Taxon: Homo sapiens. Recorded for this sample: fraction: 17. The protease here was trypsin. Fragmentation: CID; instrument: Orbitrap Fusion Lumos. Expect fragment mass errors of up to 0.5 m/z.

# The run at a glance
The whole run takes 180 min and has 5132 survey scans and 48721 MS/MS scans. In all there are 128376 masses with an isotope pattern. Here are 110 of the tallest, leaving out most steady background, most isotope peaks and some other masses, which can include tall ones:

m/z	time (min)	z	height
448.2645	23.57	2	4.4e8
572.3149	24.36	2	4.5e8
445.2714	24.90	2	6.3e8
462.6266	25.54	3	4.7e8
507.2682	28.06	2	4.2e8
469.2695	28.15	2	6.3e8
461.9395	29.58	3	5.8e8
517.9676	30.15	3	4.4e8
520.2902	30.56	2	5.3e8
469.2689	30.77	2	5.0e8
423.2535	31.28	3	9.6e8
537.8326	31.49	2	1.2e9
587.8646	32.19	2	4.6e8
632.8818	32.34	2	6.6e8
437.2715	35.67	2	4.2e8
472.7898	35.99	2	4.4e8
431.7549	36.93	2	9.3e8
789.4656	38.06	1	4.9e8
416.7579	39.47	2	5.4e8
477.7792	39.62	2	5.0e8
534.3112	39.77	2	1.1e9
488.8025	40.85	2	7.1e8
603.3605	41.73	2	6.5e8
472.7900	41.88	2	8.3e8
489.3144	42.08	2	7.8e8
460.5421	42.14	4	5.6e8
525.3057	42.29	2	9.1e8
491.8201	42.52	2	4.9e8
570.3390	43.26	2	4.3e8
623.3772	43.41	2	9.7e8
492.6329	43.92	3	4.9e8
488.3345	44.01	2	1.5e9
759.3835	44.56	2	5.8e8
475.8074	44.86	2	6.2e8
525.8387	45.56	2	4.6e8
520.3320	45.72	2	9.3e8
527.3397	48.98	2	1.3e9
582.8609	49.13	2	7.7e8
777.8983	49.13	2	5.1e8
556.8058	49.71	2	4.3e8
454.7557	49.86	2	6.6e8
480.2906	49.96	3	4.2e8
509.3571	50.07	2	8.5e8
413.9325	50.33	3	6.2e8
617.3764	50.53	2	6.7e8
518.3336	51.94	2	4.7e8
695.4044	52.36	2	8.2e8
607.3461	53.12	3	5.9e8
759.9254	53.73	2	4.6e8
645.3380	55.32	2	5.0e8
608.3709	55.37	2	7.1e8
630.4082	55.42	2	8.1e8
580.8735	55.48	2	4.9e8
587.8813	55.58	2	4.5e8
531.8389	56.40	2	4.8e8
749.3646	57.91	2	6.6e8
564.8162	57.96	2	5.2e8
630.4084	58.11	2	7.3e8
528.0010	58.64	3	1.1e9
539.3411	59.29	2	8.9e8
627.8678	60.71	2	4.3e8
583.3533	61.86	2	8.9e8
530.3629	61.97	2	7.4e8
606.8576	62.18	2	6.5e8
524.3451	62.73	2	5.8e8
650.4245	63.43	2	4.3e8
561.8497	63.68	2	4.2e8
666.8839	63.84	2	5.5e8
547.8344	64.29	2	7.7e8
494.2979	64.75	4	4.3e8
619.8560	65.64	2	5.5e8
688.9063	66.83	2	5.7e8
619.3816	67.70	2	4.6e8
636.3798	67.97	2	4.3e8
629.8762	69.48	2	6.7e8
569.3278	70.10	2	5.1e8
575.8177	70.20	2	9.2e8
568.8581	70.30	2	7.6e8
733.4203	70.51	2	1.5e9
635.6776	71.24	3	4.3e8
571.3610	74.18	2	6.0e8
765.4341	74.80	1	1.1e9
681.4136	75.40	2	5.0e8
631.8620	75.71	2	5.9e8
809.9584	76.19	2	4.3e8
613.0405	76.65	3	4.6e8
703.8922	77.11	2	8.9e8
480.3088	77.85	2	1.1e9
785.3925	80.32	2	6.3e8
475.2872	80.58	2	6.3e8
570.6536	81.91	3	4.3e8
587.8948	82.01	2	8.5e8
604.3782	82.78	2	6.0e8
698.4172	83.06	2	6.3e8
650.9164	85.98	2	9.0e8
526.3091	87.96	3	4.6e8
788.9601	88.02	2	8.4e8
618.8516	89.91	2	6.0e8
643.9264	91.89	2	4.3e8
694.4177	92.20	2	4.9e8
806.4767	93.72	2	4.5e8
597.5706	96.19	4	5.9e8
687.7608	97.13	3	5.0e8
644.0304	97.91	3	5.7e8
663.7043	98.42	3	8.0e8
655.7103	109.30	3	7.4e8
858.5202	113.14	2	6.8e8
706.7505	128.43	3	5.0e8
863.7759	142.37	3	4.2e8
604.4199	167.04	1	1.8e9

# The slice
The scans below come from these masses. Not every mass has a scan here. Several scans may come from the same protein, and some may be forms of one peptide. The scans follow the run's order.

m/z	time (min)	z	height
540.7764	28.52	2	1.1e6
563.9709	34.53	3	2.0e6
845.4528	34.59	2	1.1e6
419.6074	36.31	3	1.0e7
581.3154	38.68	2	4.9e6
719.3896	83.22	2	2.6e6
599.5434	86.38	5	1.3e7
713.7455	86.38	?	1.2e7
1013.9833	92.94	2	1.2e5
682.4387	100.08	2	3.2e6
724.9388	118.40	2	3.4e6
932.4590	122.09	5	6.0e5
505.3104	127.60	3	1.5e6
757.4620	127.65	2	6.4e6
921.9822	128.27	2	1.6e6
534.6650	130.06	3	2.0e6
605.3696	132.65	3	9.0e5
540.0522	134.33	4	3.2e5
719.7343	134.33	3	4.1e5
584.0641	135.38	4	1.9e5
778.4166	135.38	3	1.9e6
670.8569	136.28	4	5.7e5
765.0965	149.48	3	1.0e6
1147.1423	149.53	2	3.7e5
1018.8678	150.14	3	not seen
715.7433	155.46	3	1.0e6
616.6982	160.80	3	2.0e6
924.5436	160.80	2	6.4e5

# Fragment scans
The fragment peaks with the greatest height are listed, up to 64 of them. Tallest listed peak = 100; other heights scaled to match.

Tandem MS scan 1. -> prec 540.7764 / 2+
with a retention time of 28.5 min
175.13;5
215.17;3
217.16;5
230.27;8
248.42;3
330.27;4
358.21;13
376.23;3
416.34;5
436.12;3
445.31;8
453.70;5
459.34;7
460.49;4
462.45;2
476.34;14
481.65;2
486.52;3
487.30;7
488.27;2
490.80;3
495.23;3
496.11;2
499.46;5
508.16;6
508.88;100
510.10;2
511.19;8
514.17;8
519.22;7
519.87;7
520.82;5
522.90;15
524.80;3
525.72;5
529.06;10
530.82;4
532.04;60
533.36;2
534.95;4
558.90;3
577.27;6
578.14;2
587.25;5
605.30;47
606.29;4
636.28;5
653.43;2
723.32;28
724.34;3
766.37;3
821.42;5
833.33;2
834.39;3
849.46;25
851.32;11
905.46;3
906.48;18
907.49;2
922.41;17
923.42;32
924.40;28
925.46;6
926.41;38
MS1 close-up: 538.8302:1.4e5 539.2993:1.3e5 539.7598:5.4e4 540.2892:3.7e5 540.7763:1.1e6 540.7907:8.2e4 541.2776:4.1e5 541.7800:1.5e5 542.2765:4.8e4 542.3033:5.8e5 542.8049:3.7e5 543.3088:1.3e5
Potential peptides: {"(tmt)-QSC(cam)PFGR": "98%"}
From: Dual specificity protein kinase TTK (TTK, P33981)
Fragment ions: 532.04 p-18^2, 605.30 b(3), 723.32 y(6), 849.46 b(5), 906.48 b(6), 476.34 y(4), 358.21 b(1), 445.31 b(2), 459.34 y(4)-17, 577.27 a(3), 587.25 b(3)-18, 821.42 a(5), 636.28 y(5), 175.13 y(1), 330.27 a(1), 606.29 b(3) isotope, 215.17 y(2)-17, 724.34 y(6) isotope, 907.49 b(6) isotope

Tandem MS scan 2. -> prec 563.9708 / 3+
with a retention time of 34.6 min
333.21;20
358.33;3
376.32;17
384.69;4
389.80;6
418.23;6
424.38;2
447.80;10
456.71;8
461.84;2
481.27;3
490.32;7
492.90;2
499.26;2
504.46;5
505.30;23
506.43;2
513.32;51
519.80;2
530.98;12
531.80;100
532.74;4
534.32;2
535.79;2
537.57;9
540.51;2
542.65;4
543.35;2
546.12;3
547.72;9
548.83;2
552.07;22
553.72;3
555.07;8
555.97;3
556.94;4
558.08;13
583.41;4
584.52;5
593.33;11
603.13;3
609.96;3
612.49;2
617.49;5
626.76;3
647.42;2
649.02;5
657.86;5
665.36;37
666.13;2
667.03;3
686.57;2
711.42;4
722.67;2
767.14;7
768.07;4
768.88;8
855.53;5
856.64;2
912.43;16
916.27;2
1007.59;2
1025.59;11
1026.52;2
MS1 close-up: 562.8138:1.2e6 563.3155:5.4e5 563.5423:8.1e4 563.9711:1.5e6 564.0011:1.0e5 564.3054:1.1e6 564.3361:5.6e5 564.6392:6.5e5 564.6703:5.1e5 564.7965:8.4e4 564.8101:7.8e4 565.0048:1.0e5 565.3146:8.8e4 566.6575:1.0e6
Potential peptides: {"(tmt)-QPQQGSGLC(cam)EK(tmt)": "99%"}
From: Isoform 5 of Protein phosphatase Slingshot homolog 1 (SSH1, Q8WYL5-5) (or a close relative)
Fragment ions: 513.32 b(8)^2, 665.36 y(3), 505.30 y(2), 333.21 y(3)^2, 376.32 y(1), 912.43 b(7), 558.08 p-18^3, 1025.59 b(8), 593.33 b(9)^2, 447.80 b(7)-18^2, 456.71 b(7)^2, 490.32 y(7)^2, 418.23 y(5)^2, 855.53 b(6), 384.69 b(5)^2, 583.41 b(3), 711.42 b(4), 667.03 y(10)^2, 647.42 y(3)-18, 506.43 y(2) isotope, 856.64 b(6) isotope, 1026.52 b(8) isotope

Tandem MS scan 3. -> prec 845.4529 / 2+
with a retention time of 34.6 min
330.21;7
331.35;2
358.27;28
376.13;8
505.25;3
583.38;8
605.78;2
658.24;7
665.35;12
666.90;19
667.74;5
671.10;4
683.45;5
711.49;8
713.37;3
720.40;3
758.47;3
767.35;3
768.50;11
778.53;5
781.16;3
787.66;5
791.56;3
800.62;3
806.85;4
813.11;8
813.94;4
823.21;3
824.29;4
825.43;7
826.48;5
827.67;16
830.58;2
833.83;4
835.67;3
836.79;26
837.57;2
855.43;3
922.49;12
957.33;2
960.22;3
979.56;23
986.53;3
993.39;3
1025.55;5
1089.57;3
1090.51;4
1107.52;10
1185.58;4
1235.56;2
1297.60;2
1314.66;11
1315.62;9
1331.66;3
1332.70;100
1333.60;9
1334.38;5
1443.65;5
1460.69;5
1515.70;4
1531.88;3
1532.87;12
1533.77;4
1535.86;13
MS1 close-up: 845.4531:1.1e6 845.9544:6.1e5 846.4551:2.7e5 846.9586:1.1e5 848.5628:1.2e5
The same neutral mass as scan 2, in a different charge state and at about the same time. Shared peaks include scan 2's b(3), b(4), b(6), b(8), y(2), y(3) and y(10)^2.
Potential peptides: {"(tmt)-QPQQGSGLC(cam)EK(tmt)": "99%"}
From: Isoform 5 of Protein phosphatase Slingshot homolog 1 (SSH1, Q8WYL5-5) (or a close relative)
Fragment ions: 1332.70 y(10), 358.27 b(1), 836.79 p-18^2, 979.56 y(7), 666.90 y(10)^2, 922.49 y(6), 665.35 y(3), 768.50 b(5), 1314.66 b(10), 1107.52 y(8), 1315.62 b(10) isotope, 1333.60 y(10) isotope, 583.38 b(3), 711.49 b(4), 330.21 a(1), 1025.55 b(8), 683.45 a(4), 778.53 y(4), 1090.51 y(8)-17, 1185.58 b(9), 505.25 y(2), 855.43 b(6), 1089.57 y(8)-18, 1235.56 y(9), 1297.60 b(10)-17

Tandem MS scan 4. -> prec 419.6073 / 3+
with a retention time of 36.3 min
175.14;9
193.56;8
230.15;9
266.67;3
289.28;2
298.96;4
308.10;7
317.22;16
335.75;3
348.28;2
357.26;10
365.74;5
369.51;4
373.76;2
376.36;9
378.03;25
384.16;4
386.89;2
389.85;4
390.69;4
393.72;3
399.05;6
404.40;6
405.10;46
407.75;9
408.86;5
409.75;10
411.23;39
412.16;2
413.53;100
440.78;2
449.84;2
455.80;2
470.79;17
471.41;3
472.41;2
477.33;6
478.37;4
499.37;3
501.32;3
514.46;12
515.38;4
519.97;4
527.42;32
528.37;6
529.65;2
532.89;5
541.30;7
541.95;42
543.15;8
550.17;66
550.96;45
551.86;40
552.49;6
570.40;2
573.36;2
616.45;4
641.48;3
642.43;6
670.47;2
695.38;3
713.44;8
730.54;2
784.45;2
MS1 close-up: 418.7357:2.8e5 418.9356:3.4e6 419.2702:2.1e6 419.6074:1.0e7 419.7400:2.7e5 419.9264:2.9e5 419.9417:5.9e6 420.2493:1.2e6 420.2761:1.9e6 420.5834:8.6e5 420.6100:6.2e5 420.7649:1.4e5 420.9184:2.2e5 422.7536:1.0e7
Potential peptides: {"(tmt)-SPLPTK(tmt)R": "85%"}
From: Abasic site processing protein HMCES (HMCES, Q96FZ2) (or a close relative)
Fragment ions: 541.95 b(6)^2, 527.42 b(3), 470.79 y(6)^2, 317.22 b(1), 514.46 y(2)-18, 175.14 y(1), 528.37 b(3) isotope, 499.37 a(3), 730.54 y(4), 289.28 a(1)

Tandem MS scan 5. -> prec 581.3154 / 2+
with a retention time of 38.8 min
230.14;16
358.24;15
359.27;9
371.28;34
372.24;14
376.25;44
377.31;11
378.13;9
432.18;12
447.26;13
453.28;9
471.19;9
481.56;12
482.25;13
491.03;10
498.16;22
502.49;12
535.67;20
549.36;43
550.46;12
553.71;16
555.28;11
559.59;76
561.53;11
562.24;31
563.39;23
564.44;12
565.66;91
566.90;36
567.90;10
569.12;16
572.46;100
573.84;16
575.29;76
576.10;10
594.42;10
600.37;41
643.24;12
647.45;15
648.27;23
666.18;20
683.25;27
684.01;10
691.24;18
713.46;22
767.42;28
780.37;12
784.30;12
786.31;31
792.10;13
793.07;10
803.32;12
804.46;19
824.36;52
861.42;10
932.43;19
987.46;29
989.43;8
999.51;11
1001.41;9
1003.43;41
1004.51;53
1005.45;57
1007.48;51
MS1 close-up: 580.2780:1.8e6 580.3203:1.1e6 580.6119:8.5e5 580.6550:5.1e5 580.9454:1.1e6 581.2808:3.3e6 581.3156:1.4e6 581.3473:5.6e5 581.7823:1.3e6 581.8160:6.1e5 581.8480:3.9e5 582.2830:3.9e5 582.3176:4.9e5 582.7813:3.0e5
Potential peptides: {"(tmt)-QIEIC(cam)NR": "98%"}
From: Nesprin-2 (SYNE2, Q8WXH0)
Fragment ions: 572.46 p-18^2, 600.37 b(3), 562.24 y(4), 987.46 b(6), 713.46 b(4), 804.46 y(6), 691.24 y(5), 358.24 b(1), 432.18 y(3)-17, 471.19 b(2), 453.28 b(2)-18

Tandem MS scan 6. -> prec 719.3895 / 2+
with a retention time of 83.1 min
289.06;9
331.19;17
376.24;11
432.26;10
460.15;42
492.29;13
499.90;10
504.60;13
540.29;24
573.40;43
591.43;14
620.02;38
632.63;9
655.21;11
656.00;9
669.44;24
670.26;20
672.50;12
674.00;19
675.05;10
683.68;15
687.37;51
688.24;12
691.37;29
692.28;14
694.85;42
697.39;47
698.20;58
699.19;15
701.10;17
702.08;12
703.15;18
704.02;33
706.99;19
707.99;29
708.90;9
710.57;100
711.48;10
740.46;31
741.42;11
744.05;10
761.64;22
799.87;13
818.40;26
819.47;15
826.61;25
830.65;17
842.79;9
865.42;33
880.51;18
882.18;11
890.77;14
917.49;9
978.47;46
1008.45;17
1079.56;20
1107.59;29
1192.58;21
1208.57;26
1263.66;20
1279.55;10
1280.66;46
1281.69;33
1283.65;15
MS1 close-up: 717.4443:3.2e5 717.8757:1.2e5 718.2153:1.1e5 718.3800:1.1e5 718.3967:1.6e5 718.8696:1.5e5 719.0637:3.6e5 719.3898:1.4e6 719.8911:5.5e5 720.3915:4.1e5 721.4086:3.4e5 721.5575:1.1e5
Potential peptides: {"(tmt)-TELFC(cam)QALAR": "99%"}
From: Nesprin-2 (SYNE2, Q8WXH0)
Fragment ions: 710.57 p-18^2, 978.47 y(8), 573.40 b(3), 460.15 b(2), 865.42 y(7), 1107.59 y(9), 1192.58 b(8), 1263.66 b(9), 1079.56 b(7), 880.51 b(5), 331.19 b(1), 1008.45 b(6), 432.26 a(2)

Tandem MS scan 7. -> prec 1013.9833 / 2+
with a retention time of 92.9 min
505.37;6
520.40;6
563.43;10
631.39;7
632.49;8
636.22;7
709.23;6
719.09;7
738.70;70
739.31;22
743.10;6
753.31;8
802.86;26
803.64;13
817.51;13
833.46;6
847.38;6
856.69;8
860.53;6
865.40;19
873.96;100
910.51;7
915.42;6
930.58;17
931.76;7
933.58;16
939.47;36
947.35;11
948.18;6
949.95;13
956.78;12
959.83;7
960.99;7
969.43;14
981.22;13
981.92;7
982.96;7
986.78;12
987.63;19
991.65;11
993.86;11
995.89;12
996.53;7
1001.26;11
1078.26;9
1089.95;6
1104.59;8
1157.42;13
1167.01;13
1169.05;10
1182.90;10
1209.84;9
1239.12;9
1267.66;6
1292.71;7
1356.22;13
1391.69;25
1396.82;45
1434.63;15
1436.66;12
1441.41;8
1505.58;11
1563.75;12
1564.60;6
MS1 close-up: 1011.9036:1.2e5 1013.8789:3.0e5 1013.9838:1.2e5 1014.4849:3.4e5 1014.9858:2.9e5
Potential peptides: {"(tmt)-ISADTTDNSGTVNQIMM": "85%"}
From: Dual specificity protein kinase TTK (TTK, P33981)
Fragment ions: 1391.69 b(12), 933.58 b(7), 1505.58 b(13), 1292.71 b(11), 636.22 y(5), 915.42 b(7)-18

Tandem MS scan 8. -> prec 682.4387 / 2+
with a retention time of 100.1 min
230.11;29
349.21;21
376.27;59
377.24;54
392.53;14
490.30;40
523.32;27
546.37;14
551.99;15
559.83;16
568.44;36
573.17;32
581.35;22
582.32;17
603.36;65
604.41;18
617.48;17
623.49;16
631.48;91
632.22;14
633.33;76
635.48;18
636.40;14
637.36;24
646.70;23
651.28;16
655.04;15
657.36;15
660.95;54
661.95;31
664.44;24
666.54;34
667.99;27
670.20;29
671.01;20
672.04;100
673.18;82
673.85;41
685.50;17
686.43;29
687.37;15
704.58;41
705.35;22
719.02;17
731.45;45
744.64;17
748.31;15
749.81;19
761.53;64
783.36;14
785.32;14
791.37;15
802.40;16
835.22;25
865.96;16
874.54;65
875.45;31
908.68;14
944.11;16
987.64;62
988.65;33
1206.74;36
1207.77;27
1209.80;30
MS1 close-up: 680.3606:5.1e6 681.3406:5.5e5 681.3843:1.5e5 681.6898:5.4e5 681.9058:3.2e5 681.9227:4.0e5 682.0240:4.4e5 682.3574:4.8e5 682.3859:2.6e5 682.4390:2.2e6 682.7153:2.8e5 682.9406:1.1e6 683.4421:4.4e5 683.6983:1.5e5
Potential peptides: {"(tmt)-FLLQSGLK(tmt)": "99%"}
From: Ankyrin repeat domain-containing protein 16 (ANKRD16, Q6P6B7)
Fragment ions: 633.33 y(4), 603.36 b(3), 874.54 y(6), 761.53 y(5), 987.64 y(7), 376.27 y(1), 731.45 b(4), 490.30 b(2), 349.21 a(1), 604.41 b(3) isotope, 546.37 y(3)

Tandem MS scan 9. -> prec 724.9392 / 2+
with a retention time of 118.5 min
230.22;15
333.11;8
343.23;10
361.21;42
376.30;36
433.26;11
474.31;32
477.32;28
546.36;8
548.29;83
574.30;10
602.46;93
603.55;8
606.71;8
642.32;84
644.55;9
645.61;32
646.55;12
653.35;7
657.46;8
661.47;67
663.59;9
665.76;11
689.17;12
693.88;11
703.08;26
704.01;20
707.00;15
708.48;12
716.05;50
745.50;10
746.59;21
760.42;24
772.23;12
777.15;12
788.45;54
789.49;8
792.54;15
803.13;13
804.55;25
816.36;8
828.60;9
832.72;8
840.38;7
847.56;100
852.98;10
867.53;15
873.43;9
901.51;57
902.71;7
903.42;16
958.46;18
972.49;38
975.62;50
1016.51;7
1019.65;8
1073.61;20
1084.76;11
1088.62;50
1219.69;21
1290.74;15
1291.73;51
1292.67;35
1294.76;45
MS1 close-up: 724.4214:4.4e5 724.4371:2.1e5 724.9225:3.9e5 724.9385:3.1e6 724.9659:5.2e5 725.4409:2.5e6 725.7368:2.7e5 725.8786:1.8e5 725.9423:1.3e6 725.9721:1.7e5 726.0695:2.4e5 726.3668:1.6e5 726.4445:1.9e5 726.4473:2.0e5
Potential peptides: {"(tmt)-MLQWLATK(tmt)": "99%"}
From: Abasic site processing protein HMCES (HMCES, Q96FZ2)
Fragment ions: 847.56 y(5), 602.46 b(3), 548.29 y(3), 661.47 y(4), 901.51 b(5), 788.45 b(4), 975.62 y(6), 716.05 p-18^2, 1088.62 y(7), 361.21 b(1), 972.49 b(6), 376.30 y(1), 474.31 b(2), 477.32 y(2), 760.42 a(4), 1073.61 b(7), 574.30 a(3), 603.55 b(3) isotope, 789.49 b(4) isotope, 333.11 a(1), 902.71 b(5) isotope

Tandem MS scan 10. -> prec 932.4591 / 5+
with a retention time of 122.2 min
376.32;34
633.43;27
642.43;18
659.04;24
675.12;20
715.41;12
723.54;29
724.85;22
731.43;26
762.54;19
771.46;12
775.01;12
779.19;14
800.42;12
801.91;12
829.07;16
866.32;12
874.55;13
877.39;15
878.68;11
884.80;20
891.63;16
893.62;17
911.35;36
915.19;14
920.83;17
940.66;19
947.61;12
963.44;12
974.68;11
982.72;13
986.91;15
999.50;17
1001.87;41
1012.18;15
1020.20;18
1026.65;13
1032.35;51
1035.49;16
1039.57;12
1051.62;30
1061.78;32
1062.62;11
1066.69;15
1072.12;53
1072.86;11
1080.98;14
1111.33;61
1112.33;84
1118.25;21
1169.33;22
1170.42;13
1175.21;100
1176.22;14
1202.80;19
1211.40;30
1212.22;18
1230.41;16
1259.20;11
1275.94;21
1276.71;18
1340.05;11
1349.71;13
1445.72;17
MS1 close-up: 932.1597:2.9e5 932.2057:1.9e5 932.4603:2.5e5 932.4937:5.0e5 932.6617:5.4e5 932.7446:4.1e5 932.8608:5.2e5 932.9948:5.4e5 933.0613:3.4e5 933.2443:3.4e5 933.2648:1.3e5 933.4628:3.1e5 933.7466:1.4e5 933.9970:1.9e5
Potential peptides: {"(tmt)-LTAAQALTHPFFEPFRDPEEETEAQQPFDDSLEHEK(tmt)": "90%"}
From: Mitogen-activated protein kinase 13 (MAPK13, O15264)
Fragment ions: 1175.21 y(27)^3, 1072.12 b(26)^3, 1001.87 y(23)^3 or y(15)^2, 376.32 y(1), 723.54 y(10)^2, 675.12 y(9)^2, 642.43 y(3), 999.50 b(8), 1445.72 y(10), 829.07 b(13)^2, 877.39 b(14)^2, 1066.69 y(16)^2, 800.42 b(19)^3, 771.46 y(4), 1259.20 b(31)^3

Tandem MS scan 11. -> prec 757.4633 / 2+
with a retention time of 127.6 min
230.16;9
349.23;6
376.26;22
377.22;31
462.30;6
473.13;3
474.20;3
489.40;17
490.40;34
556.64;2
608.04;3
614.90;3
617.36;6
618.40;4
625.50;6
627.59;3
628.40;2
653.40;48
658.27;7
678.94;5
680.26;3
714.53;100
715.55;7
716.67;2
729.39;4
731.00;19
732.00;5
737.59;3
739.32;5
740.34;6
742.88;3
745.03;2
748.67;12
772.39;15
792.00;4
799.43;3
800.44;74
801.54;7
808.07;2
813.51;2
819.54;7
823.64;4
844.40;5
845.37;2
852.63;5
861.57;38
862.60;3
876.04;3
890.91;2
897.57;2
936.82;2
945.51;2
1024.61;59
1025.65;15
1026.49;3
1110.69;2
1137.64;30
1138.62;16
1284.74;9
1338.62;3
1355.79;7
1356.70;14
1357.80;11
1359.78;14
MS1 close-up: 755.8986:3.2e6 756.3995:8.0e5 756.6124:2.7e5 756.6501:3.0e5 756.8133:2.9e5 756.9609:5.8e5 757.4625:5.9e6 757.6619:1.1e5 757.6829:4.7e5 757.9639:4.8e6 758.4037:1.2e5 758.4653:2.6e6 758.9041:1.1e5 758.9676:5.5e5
Potential peptides: {"(tmt)-FIYFPQIK(tmt)": "99%"}
From: Abasic site processing protein HMCES (HMCES, Q96FZ2)
Fragment ions: 714.53 y(4), 800.44 b(4), 1024.61 y(6), 653.40 b(3), 861.57 y(5), 490.40 b(2), 377.22 b(1), 1137.64 y(7), 376.26 y(1), 489.40 y(2), 772.39 a(4), 748.67 p-18^2, 801.54 b(4) isotope, 715.55 y(4) isotope, 625.50 a(3), 349.23 a(1), 617.36 y(3), 462.30 a(2), 862.60 y(5) isotope, 897.57 b(5), 1110.69 a(7)

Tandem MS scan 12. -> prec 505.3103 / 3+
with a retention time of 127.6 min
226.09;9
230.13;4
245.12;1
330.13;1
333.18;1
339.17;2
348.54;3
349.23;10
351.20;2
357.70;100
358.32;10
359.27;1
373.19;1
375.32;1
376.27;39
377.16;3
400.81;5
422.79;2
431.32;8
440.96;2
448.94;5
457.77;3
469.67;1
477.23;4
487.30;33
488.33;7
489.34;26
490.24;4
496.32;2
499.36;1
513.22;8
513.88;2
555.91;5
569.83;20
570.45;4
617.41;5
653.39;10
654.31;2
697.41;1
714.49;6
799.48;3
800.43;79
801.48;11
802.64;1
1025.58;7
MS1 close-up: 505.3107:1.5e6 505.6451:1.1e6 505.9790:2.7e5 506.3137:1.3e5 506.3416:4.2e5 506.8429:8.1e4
Same neutral mass as scan 11, at another charge and at about the same time. Shared peaks include that scan's b(3), b(4), y(1), y(2), y(3) and y(4).
Potential peptides: {"(tmt)-FIYFPQIK(tmt)": "99%"}
From: Abasic site processing protein HMCES (HMCES, Q96FZ2)
Fragment ions: 357.70 y(4)^2, 800.43 b(4), 376.27 y(1), 489.34 y(2), 569.83 b(7)^2 or y(7)^2, 801.48 b(4) isotope, 653.39 b(3), 349.23 a(1), 431.32 y(5)^2, 1025.58 b(6), 714.49 y(4), 617.41 y(3), 400.81 b(4)^2, 654.31 b(3) isotope

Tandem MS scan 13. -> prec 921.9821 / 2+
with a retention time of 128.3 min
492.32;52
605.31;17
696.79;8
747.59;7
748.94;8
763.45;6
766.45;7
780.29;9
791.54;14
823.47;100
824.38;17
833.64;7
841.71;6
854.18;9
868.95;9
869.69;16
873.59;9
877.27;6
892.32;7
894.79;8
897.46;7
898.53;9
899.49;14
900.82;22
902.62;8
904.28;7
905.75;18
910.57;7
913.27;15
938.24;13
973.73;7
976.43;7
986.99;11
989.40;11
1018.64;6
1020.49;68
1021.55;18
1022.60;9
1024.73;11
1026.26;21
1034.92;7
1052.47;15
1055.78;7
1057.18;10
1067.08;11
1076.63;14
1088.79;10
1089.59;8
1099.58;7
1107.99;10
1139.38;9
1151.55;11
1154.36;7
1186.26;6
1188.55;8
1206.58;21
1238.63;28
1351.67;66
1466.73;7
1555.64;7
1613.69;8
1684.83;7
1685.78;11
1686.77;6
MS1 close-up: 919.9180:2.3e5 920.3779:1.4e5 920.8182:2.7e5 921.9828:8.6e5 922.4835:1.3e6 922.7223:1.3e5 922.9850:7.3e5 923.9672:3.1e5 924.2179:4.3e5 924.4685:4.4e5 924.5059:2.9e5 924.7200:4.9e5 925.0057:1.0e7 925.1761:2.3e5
Potential peptides: {"(tmt)-FDISVNDSVWYLR": "99%"}
From: Ceramide transfer protein (CERT1, Q9Y5P4)
Fragment ions: 823.47 y(6), 1020.49 b(7), 1351.67 y(11), 492.32 b(2), 1238.63 y(10), 1206.58 b(9), 1021.55 b(7) isotope, 605.31 b(3), 824.38 y(6) isotope, 913.27 p-18^2, 1052.47 y(8), 791.54 b(5), 1151.55 y(9), 1188.55 b(9)-18, 1555.64 b(11), 1466.73 y(12), 763.45 a(5)

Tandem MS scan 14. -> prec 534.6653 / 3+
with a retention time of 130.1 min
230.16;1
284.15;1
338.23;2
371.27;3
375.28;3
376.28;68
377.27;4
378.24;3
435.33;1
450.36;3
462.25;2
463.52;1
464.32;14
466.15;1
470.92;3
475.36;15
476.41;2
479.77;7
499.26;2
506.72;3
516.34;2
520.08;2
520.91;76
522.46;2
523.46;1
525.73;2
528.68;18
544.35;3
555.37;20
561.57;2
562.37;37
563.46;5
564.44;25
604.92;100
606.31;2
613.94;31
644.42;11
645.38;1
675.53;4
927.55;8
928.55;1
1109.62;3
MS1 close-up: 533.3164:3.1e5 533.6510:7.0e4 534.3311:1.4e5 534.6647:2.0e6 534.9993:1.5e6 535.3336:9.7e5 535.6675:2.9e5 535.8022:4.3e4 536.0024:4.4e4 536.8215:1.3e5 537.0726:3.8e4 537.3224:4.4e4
Potential peptides: unassigned

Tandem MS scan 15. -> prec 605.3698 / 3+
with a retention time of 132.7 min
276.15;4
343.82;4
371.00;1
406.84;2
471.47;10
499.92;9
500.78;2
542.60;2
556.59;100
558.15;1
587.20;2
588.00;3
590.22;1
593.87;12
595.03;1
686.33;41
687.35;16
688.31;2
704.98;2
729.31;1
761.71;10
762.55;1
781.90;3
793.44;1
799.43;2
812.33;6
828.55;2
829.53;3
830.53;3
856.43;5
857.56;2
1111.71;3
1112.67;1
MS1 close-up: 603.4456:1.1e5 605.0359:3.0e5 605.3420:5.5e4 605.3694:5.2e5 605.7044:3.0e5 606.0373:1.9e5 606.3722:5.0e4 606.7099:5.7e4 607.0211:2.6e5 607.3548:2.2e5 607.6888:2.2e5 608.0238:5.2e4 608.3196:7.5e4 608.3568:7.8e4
Potential peptides: unidentified

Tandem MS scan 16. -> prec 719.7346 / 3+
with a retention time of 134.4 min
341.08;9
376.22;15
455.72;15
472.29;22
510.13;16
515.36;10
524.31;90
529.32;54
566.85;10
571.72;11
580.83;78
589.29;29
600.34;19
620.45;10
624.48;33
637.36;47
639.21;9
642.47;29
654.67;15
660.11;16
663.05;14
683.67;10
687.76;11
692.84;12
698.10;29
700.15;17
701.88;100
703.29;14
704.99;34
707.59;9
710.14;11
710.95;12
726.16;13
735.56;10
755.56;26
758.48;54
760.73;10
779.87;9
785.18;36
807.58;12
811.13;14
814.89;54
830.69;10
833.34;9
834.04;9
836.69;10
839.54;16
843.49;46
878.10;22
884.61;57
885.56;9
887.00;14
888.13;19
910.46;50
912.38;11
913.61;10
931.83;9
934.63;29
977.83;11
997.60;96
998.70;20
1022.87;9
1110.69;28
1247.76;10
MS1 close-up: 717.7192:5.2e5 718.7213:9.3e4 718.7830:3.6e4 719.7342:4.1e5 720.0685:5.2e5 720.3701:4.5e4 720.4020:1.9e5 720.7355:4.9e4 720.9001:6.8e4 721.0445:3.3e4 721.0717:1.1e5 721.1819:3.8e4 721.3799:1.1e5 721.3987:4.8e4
Potential peptides: {"(tmt)-DEDHIAHIIELLGSIPR": "99%"}
From: SRSF protein kinase 2 (SRPK2, P78362)
Fragment ions: 701.88 b(10)^2, 997.60 y(9), 524.31 b(7)^2, 580.83 b(8)^2, 884.61 y(8), 529.32 y(5), 814.89 b(12)^2, 758.48 b(11)^2, 910.46 b(6), 637.36 b(9)^2, 843.49 b(13)^2, 785.18 y(14)^2, 624.48 y(11)^2, 934.63 b(15)-18^2, 589.29 b(3), 642.47 y(6), 1110.69 y(10), 755.56 y(7), 878.10 b(14)-18^2, 472.29 y(4), 998.70 y(9) isotope, 660.11 y(12)^2, 839.54 b(5), 455.72 b(6)^2, 887.00 b(14)^2, 692.84 b(10)-18^2, 1247.76 y(11), 885.56 y(8) isotope

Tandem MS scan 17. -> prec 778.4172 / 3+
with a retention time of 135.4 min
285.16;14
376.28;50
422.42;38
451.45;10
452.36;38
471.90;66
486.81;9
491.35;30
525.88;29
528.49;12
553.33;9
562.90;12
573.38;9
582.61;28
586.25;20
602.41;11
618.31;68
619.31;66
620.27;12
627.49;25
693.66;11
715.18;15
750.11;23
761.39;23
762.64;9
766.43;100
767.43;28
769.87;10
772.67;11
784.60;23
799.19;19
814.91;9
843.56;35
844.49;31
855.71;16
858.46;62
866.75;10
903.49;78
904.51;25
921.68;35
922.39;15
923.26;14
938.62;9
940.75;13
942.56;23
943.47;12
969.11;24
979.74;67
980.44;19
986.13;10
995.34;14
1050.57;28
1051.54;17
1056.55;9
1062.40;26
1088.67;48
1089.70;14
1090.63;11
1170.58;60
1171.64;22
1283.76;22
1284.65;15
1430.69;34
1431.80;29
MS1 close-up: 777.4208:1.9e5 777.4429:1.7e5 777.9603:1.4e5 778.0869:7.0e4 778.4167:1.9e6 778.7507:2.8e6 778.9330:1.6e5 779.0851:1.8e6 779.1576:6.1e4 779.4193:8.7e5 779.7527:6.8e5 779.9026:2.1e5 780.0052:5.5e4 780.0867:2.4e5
Potential peptides: {"(tmt)-DIC(cam)PQVLDLFHFQDK(tmt)": "99%"}
From: Transport and Golgi organization protein 6 homolog (TANGO6, Q9C0B7)
Fragment ions: 766.43 y(4), 903.49 y(5), 618.31 b(3), 979.74 b(14)^2, 619.31 y(3), 471.90 b(6)^2, 1170.58 b(8), 376.28 y(1), 422.42 b(5)^2, 452.36 y(5)^2, 921.68 b(13)^2, 843.56 b(5), 1430.69 b(10), 491.35 y(2), 525.88 y(6)^2, 1431.80 b(10) isotope, 1050.57 y(6), 582.61 y(7)^2, 767.43 y(4) isotope, 904.51 y(5) isotope, 784.60 b(11)^2, 942.56 b(6), 1171.64 b(8) isotope, 1283.76 b(9), 1051.54 y(6) isotope, 1284.65 b(9) isotope, 995.34 y(14)^2, 620.27 y(3) isotope, 943.47 b(6) isotope, 528.49 b(7)^2, 772.67 p-18^3, 986.13 y(14)-18^2, 938.62 y(13)^2

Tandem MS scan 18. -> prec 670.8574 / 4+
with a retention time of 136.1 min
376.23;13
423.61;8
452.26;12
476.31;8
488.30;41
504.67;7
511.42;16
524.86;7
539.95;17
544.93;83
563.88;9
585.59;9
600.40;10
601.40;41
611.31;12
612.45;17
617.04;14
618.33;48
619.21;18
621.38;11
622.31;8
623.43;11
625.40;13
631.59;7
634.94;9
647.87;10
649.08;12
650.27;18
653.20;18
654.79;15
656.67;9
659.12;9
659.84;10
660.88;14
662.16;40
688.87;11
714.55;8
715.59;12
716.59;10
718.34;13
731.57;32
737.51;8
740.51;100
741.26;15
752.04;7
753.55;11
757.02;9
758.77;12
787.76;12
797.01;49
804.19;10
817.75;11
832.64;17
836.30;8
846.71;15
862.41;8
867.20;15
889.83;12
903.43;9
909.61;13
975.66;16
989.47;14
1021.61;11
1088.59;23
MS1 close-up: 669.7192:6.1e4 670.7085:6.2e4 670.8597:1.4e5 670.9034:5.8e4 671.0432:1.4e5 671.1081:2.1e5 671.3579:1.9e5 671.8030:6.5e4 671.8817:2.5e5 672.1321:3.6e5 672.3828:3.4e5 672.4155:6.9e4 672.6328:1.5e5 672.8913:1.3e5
Potential peptides: {"(tmt)-LLYVQELLEDGQM(ox)DQFHK(tmt)": "99%"}
From: Actin-related protein 5 (ACTR5, Q9H9F9)
Fragment ions: 740.51 y(10)^2, 544.93 b(7)^2, 797.01 y(11)^2, 618.33 y(8)^2, 601.40 b(3)-18 or b(8)^2, 731.57 y(10)-18^2, 1088.59 b(7), 975.66 b(6), 846.71 b(5), 376.23 y(1), 718.34 b(4), 889.83 b(13)^2, 903.43 y(5), 714.55 b(10)-18^2, 752.04 b(11)^2

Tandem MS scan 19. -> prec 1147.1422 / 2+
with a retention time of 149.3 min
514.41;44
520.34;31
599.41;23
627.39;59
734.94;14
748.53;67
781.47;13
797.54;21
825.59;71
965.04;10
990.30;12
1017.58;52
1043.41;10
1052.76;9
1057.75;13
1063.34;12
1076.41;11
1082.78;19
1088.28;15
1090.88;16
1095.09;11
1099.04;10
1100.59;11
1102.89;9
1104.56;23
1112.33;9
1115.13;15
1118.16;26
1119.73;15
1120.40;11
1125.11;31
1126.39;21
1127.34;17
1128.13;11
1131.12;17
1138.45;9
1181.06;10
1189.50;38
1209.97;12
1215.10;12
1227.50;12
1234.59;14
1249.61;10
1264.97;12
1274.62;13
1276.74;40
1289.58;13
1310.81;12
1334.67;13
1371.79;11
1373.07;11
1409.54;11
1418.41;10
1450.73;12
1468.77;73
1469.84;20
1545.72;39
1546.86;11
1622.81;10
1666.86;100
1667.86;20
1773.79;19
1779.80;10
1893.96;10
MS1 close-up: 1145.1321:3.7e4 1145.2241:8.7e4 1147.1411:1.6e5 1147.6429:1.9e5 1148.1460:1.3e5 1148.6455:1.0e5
Potential peptides: {"(tmt)-GINLPTPPGLSPGDLDVFVR": "99%"}
From: Coiled-coil and C2 domain-containing protein 1A (CC2D1A, Q6P1N0)
Fragment ions: 1666.86 y(16), 1468.77 y(14), 825.59 b(6), 748.53 y(6), 627.39 b(4), 1017.58 y(9), 514.41 b(3), 1276.74 b(11), 1545.72 b(14), 1189.50 b(10), 520.34 y(4), 1104.56 y(10), 599.41 a(4), 797.54 a(6), 1667.86 y(16) isotope, 1469.84 y(14) isotope, 1773.79 b(16), 734.94 y(14)^2, 1274.62 y(12), 1450.73 y(14)-18, 1371.79 y(13), 1546.86 b(14) isotope, 1076.41 b(9), 1893.96 y(18), 1779.80 y(17), 1138.45 p-18^2

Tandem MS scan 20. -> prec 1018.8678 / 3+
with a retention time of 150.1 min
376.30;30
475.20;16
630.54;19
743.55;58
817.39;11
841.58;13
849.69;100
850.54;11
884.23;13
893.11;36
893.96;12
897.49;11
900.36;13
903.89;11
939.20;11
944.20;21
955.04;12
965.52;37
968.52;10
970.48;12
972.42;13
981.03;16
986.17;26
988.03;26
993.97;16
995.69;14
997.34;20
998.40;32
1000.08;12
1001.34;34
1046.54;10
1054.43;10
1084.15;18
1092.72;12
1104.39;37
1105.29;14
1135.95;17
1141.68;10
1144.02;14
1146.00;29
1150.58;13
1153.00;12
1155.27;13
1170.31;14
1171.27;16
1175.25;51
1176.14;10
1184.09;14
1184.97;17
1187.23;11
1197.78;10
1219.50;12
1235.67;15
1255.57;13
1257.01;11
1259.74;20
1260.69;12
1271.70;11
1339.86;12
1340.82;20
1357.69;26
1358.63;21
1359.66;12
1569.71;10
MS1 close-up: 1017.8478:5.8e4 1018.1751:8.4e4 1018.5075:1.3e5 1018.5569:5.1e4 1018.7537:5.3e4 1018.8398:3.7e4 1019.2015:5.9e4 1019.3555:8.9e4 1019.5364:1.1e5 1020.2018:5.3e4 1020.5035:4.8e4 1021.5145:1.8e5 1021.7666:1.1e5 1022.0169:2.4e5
Potential peptides: {"(tmt)-NLINVLMNESPDPEPDC(cam)DILAVK(tmt)": "90%"}
From: Trafficking protein particle complex subunit 11 (TRAPPC11, Q7Z392)
Fragment ions: 849.69 y(13)^2, 743.55 y(11)^2, 893.11 y(14)^2, 376.30 y(1), 1357.69 b(10), 1358.63 b(10) isotope, 1259.74 y(9), 630.54 y(9)^2, 475.20 y(2), 995.69 b(16)-18^2, 1255.57 b(20)^2, 1260.69 y(9) isotope, 1141.68 b(8), 1569.71 b(12)

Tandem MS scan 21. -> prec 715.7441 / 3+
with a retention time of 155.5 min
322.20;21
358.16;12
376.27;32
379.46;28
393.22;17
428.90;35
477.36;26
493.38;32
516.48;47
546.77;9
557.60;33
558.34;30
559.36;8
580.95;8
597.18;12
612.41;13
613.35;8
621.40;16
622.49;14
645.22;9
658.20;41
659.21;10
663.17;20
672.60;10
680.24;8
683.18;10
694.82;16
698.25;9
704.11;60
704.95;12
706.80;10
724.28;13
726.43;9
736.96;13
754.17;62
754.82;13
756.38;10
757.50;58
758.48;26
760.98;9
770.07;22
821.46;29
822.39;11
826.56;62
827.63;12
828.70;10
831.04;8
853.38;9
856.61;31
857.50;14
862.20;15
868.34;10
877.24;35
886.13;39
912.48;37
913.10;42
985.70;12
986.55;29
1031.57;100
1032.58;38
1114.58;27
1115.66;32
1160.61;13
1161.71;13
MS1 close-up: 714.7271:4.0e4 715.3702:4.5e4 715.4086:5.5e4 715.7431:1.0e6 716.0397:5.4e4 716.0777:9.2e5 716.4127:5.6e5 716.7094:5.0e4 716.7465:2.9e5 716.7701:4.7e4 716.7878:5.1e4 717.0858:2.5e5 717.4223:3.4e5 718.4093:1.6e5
Potential peptides: {"(tmt)-FPLAVVEEPITVEVAFR": "99%"}
From: Trafficking protein particle complex subunit 8 (TRAPPC8, Q9Y2L5)
Fragment ions: 1031.57 y(9), 754.17 b(12)-18^2, 757.50 b(5), 516.48 y(9)^2, 1032.58 y(9) isotope, 912.48 b(15)^2, 877.24 b(14)^2, 557.60 b(8)^2, 856.61 b(6), 986.55 b(16)^2, 821.46 y(7), 1114.58 b(8), 758.48 b(5) isotope, 322.20 y(2), 663.17 b(10)^2, 393.22 y(3), 694.82 y(12)^2, 621.40 y(5), 857.50 b(6) isotope, 1160.61 y(10), 822.39 y(7) isotope, 645.22 y(11)^2, 580.95 y(10)^2

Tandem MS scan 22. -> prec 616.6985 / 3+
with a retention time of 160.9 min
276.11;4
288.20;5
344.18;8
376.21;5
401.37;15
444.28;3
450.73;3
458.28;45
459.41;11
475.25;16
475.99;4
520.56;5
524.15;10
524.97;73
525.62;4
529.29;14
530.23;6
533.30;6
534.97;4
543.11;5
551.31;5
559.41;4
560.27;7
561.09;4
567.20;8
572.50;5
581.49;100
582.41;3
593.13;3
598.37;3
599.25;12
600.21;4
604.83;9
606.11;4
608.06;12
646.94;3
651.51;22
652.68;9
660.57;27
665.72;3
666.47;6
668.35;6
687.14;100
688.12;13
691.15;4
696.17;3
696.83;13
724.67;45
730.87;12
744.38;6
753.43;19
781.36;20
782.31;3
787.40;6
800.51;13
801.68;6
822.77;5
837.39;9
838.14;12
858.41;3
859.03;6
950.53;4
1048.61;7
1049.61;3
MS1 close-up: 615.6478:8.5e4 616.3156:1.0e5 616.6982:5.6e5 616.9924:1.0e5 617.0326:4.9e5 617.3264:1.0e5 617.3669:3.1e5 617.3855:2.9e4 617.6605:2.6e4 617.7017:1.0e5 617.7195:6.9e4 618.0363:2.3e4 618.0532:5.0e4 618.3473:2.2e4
Potential peptides: {"(tmt)-YSAVLDAVIASAGLLR": "99%"}
From: 28S rRNA (cytosine-C(5))-methyltransferase (NSUN5, Q96P11)
Fragment ions: 581.49 b(9)^2, 687.14 b(12)-18^2, 524.97 b(8)^2, 724.67 b(13)^2, 458.28 y(4), 660.57 b(11)^2, 651.51 b(11)-18^2, 781.36 b(14)^2, 475.25 b(7)^2, 529.29 y(5), 800.51 y(8), 608.06 b(10)-18^2, 459.41 y(4) isotope, 837.39 b(15)^2, 344.18 y(7)^2, 1048.61 b(8), 533.30 b(3)-18, 530.23 y(5) isotope, 801.68 y(8) isotope, 551.31 b(3), 288.20 y(2), 598.37 y(6)-18, 1049.61 b(8) isotope

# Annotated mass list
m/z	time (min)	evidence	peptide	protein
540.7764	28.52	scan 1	(tmt)-QSC(cam)PFGR	TTK
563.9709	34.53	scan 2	(tmt)-QPQQGSGLC(cam)EK(tmt)	SSH1 (or a close relative)
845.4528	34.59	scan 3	(tmt)-QPQQGSGLC(cam)EK(tmt)	SSH1 (or a close relative)
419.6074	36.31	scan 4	(tmt)-SPLPTK(tmt)R	HMCES (or a close relative)
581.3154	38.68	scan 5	(tmt)-QIEIC(cam)NR	SYNE2
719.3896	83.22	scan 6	(tmt)-TELFC(cam)QALAR	SYNE2
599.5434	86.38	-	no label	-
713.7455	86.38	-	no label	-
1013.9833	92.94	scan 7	(tmt)-ISADTTDNSGTVNQIMM	TTK
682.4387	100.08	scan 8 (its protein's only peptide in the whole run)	(tmt)-FLLQSGLK(tmt)	ANKRD16 (rests on one peptide)
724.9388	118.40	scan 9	(tmt)-MLQWLATK(tmt)	HMCES
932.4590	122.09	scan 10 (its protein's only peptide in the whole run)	(tmt)-LTAAQALTHPFFEPFRDPEEETEAQQPFDDSLEHEK(tmt)	MAPK13 (rests on one peptide)
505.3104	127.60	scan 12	(tmt)-FIYFPQIK(tmt)	HMCES
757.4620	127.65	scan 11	(tmt)-FIYFPQIK(tmt)	HMCES
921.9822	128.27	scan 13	(tmt)-FDISVNDSVWYLR	CERT1
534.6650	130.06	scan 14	no label	-
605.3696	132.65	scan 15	no label	-
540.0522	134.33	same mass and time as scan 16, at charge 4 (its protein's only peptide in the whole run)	(tmt)-DEDHIAHIIELLGSIPR	SRPK2 (rests on one peptide)
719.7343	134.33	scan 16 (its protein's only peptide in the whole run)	(tmt)-DEDHIAHIIELLGSIPR	SRPK2 (rests on one peptide)
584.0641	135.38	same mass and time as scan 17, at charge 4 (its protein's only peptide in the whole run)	(tmt)-DIC(cam)PQVLDLFHFQDK(tmt)	TANGO6 (rests on one peptide)
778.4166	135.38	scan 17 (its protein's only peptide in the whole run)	(tmt)-DIC(cam)PQVLDLFHFQDK(tmt)	TANGO6 (rests on one peptide)
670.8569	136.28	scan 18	(tmt)-LLYVQELLEDGQM(ox)DQFHK(tmt)	ACTR5
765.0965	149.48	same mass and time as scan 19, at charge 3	(tmt)-GINLPTPPGLSPGDLDVFVR	CC2D1A
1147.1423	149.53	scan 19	(tmt)-GINLPTPPGLSPGDLDVFVR	CC2D1A
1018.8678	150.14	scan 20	(tmt)-NLINVLMNESPDPEPDC(cam)DILAVK(tmt)	TRAPPC11
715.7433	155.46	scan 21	(tmt)-FPLAVVEEPITVEVAFR	TRAPPC8
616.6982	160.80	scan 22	(tmt)-YSAVLDAVIASAGLLR	NSUN5
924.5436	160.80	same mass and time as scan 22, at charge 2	(tmt)-YSAVLDAVIASAGLLR	NSUN5

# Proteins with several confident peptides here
- Scans 1 and 7: 2 peptides of Dual specificity protein kinase TTK (TTK, P33981). These scans cover residues 41-57 and 267-273 of its 857 residues.
- Scans 4, 9, 11 and 12: 3 peptides of Abasic site processing protein HMCES (HMCES, Q96FZ2). These scans cover residues 141-148, 287-294 and 322-328 of its 354 residues. 1 of the peptides could also come from a close relative.
- Scans 5 and 6: 2 peptides of Nesprin-2 (SYNE2, Q8WXH0). These scans cover residues 1271-1277 and 1976-1985 of its 6885 residues.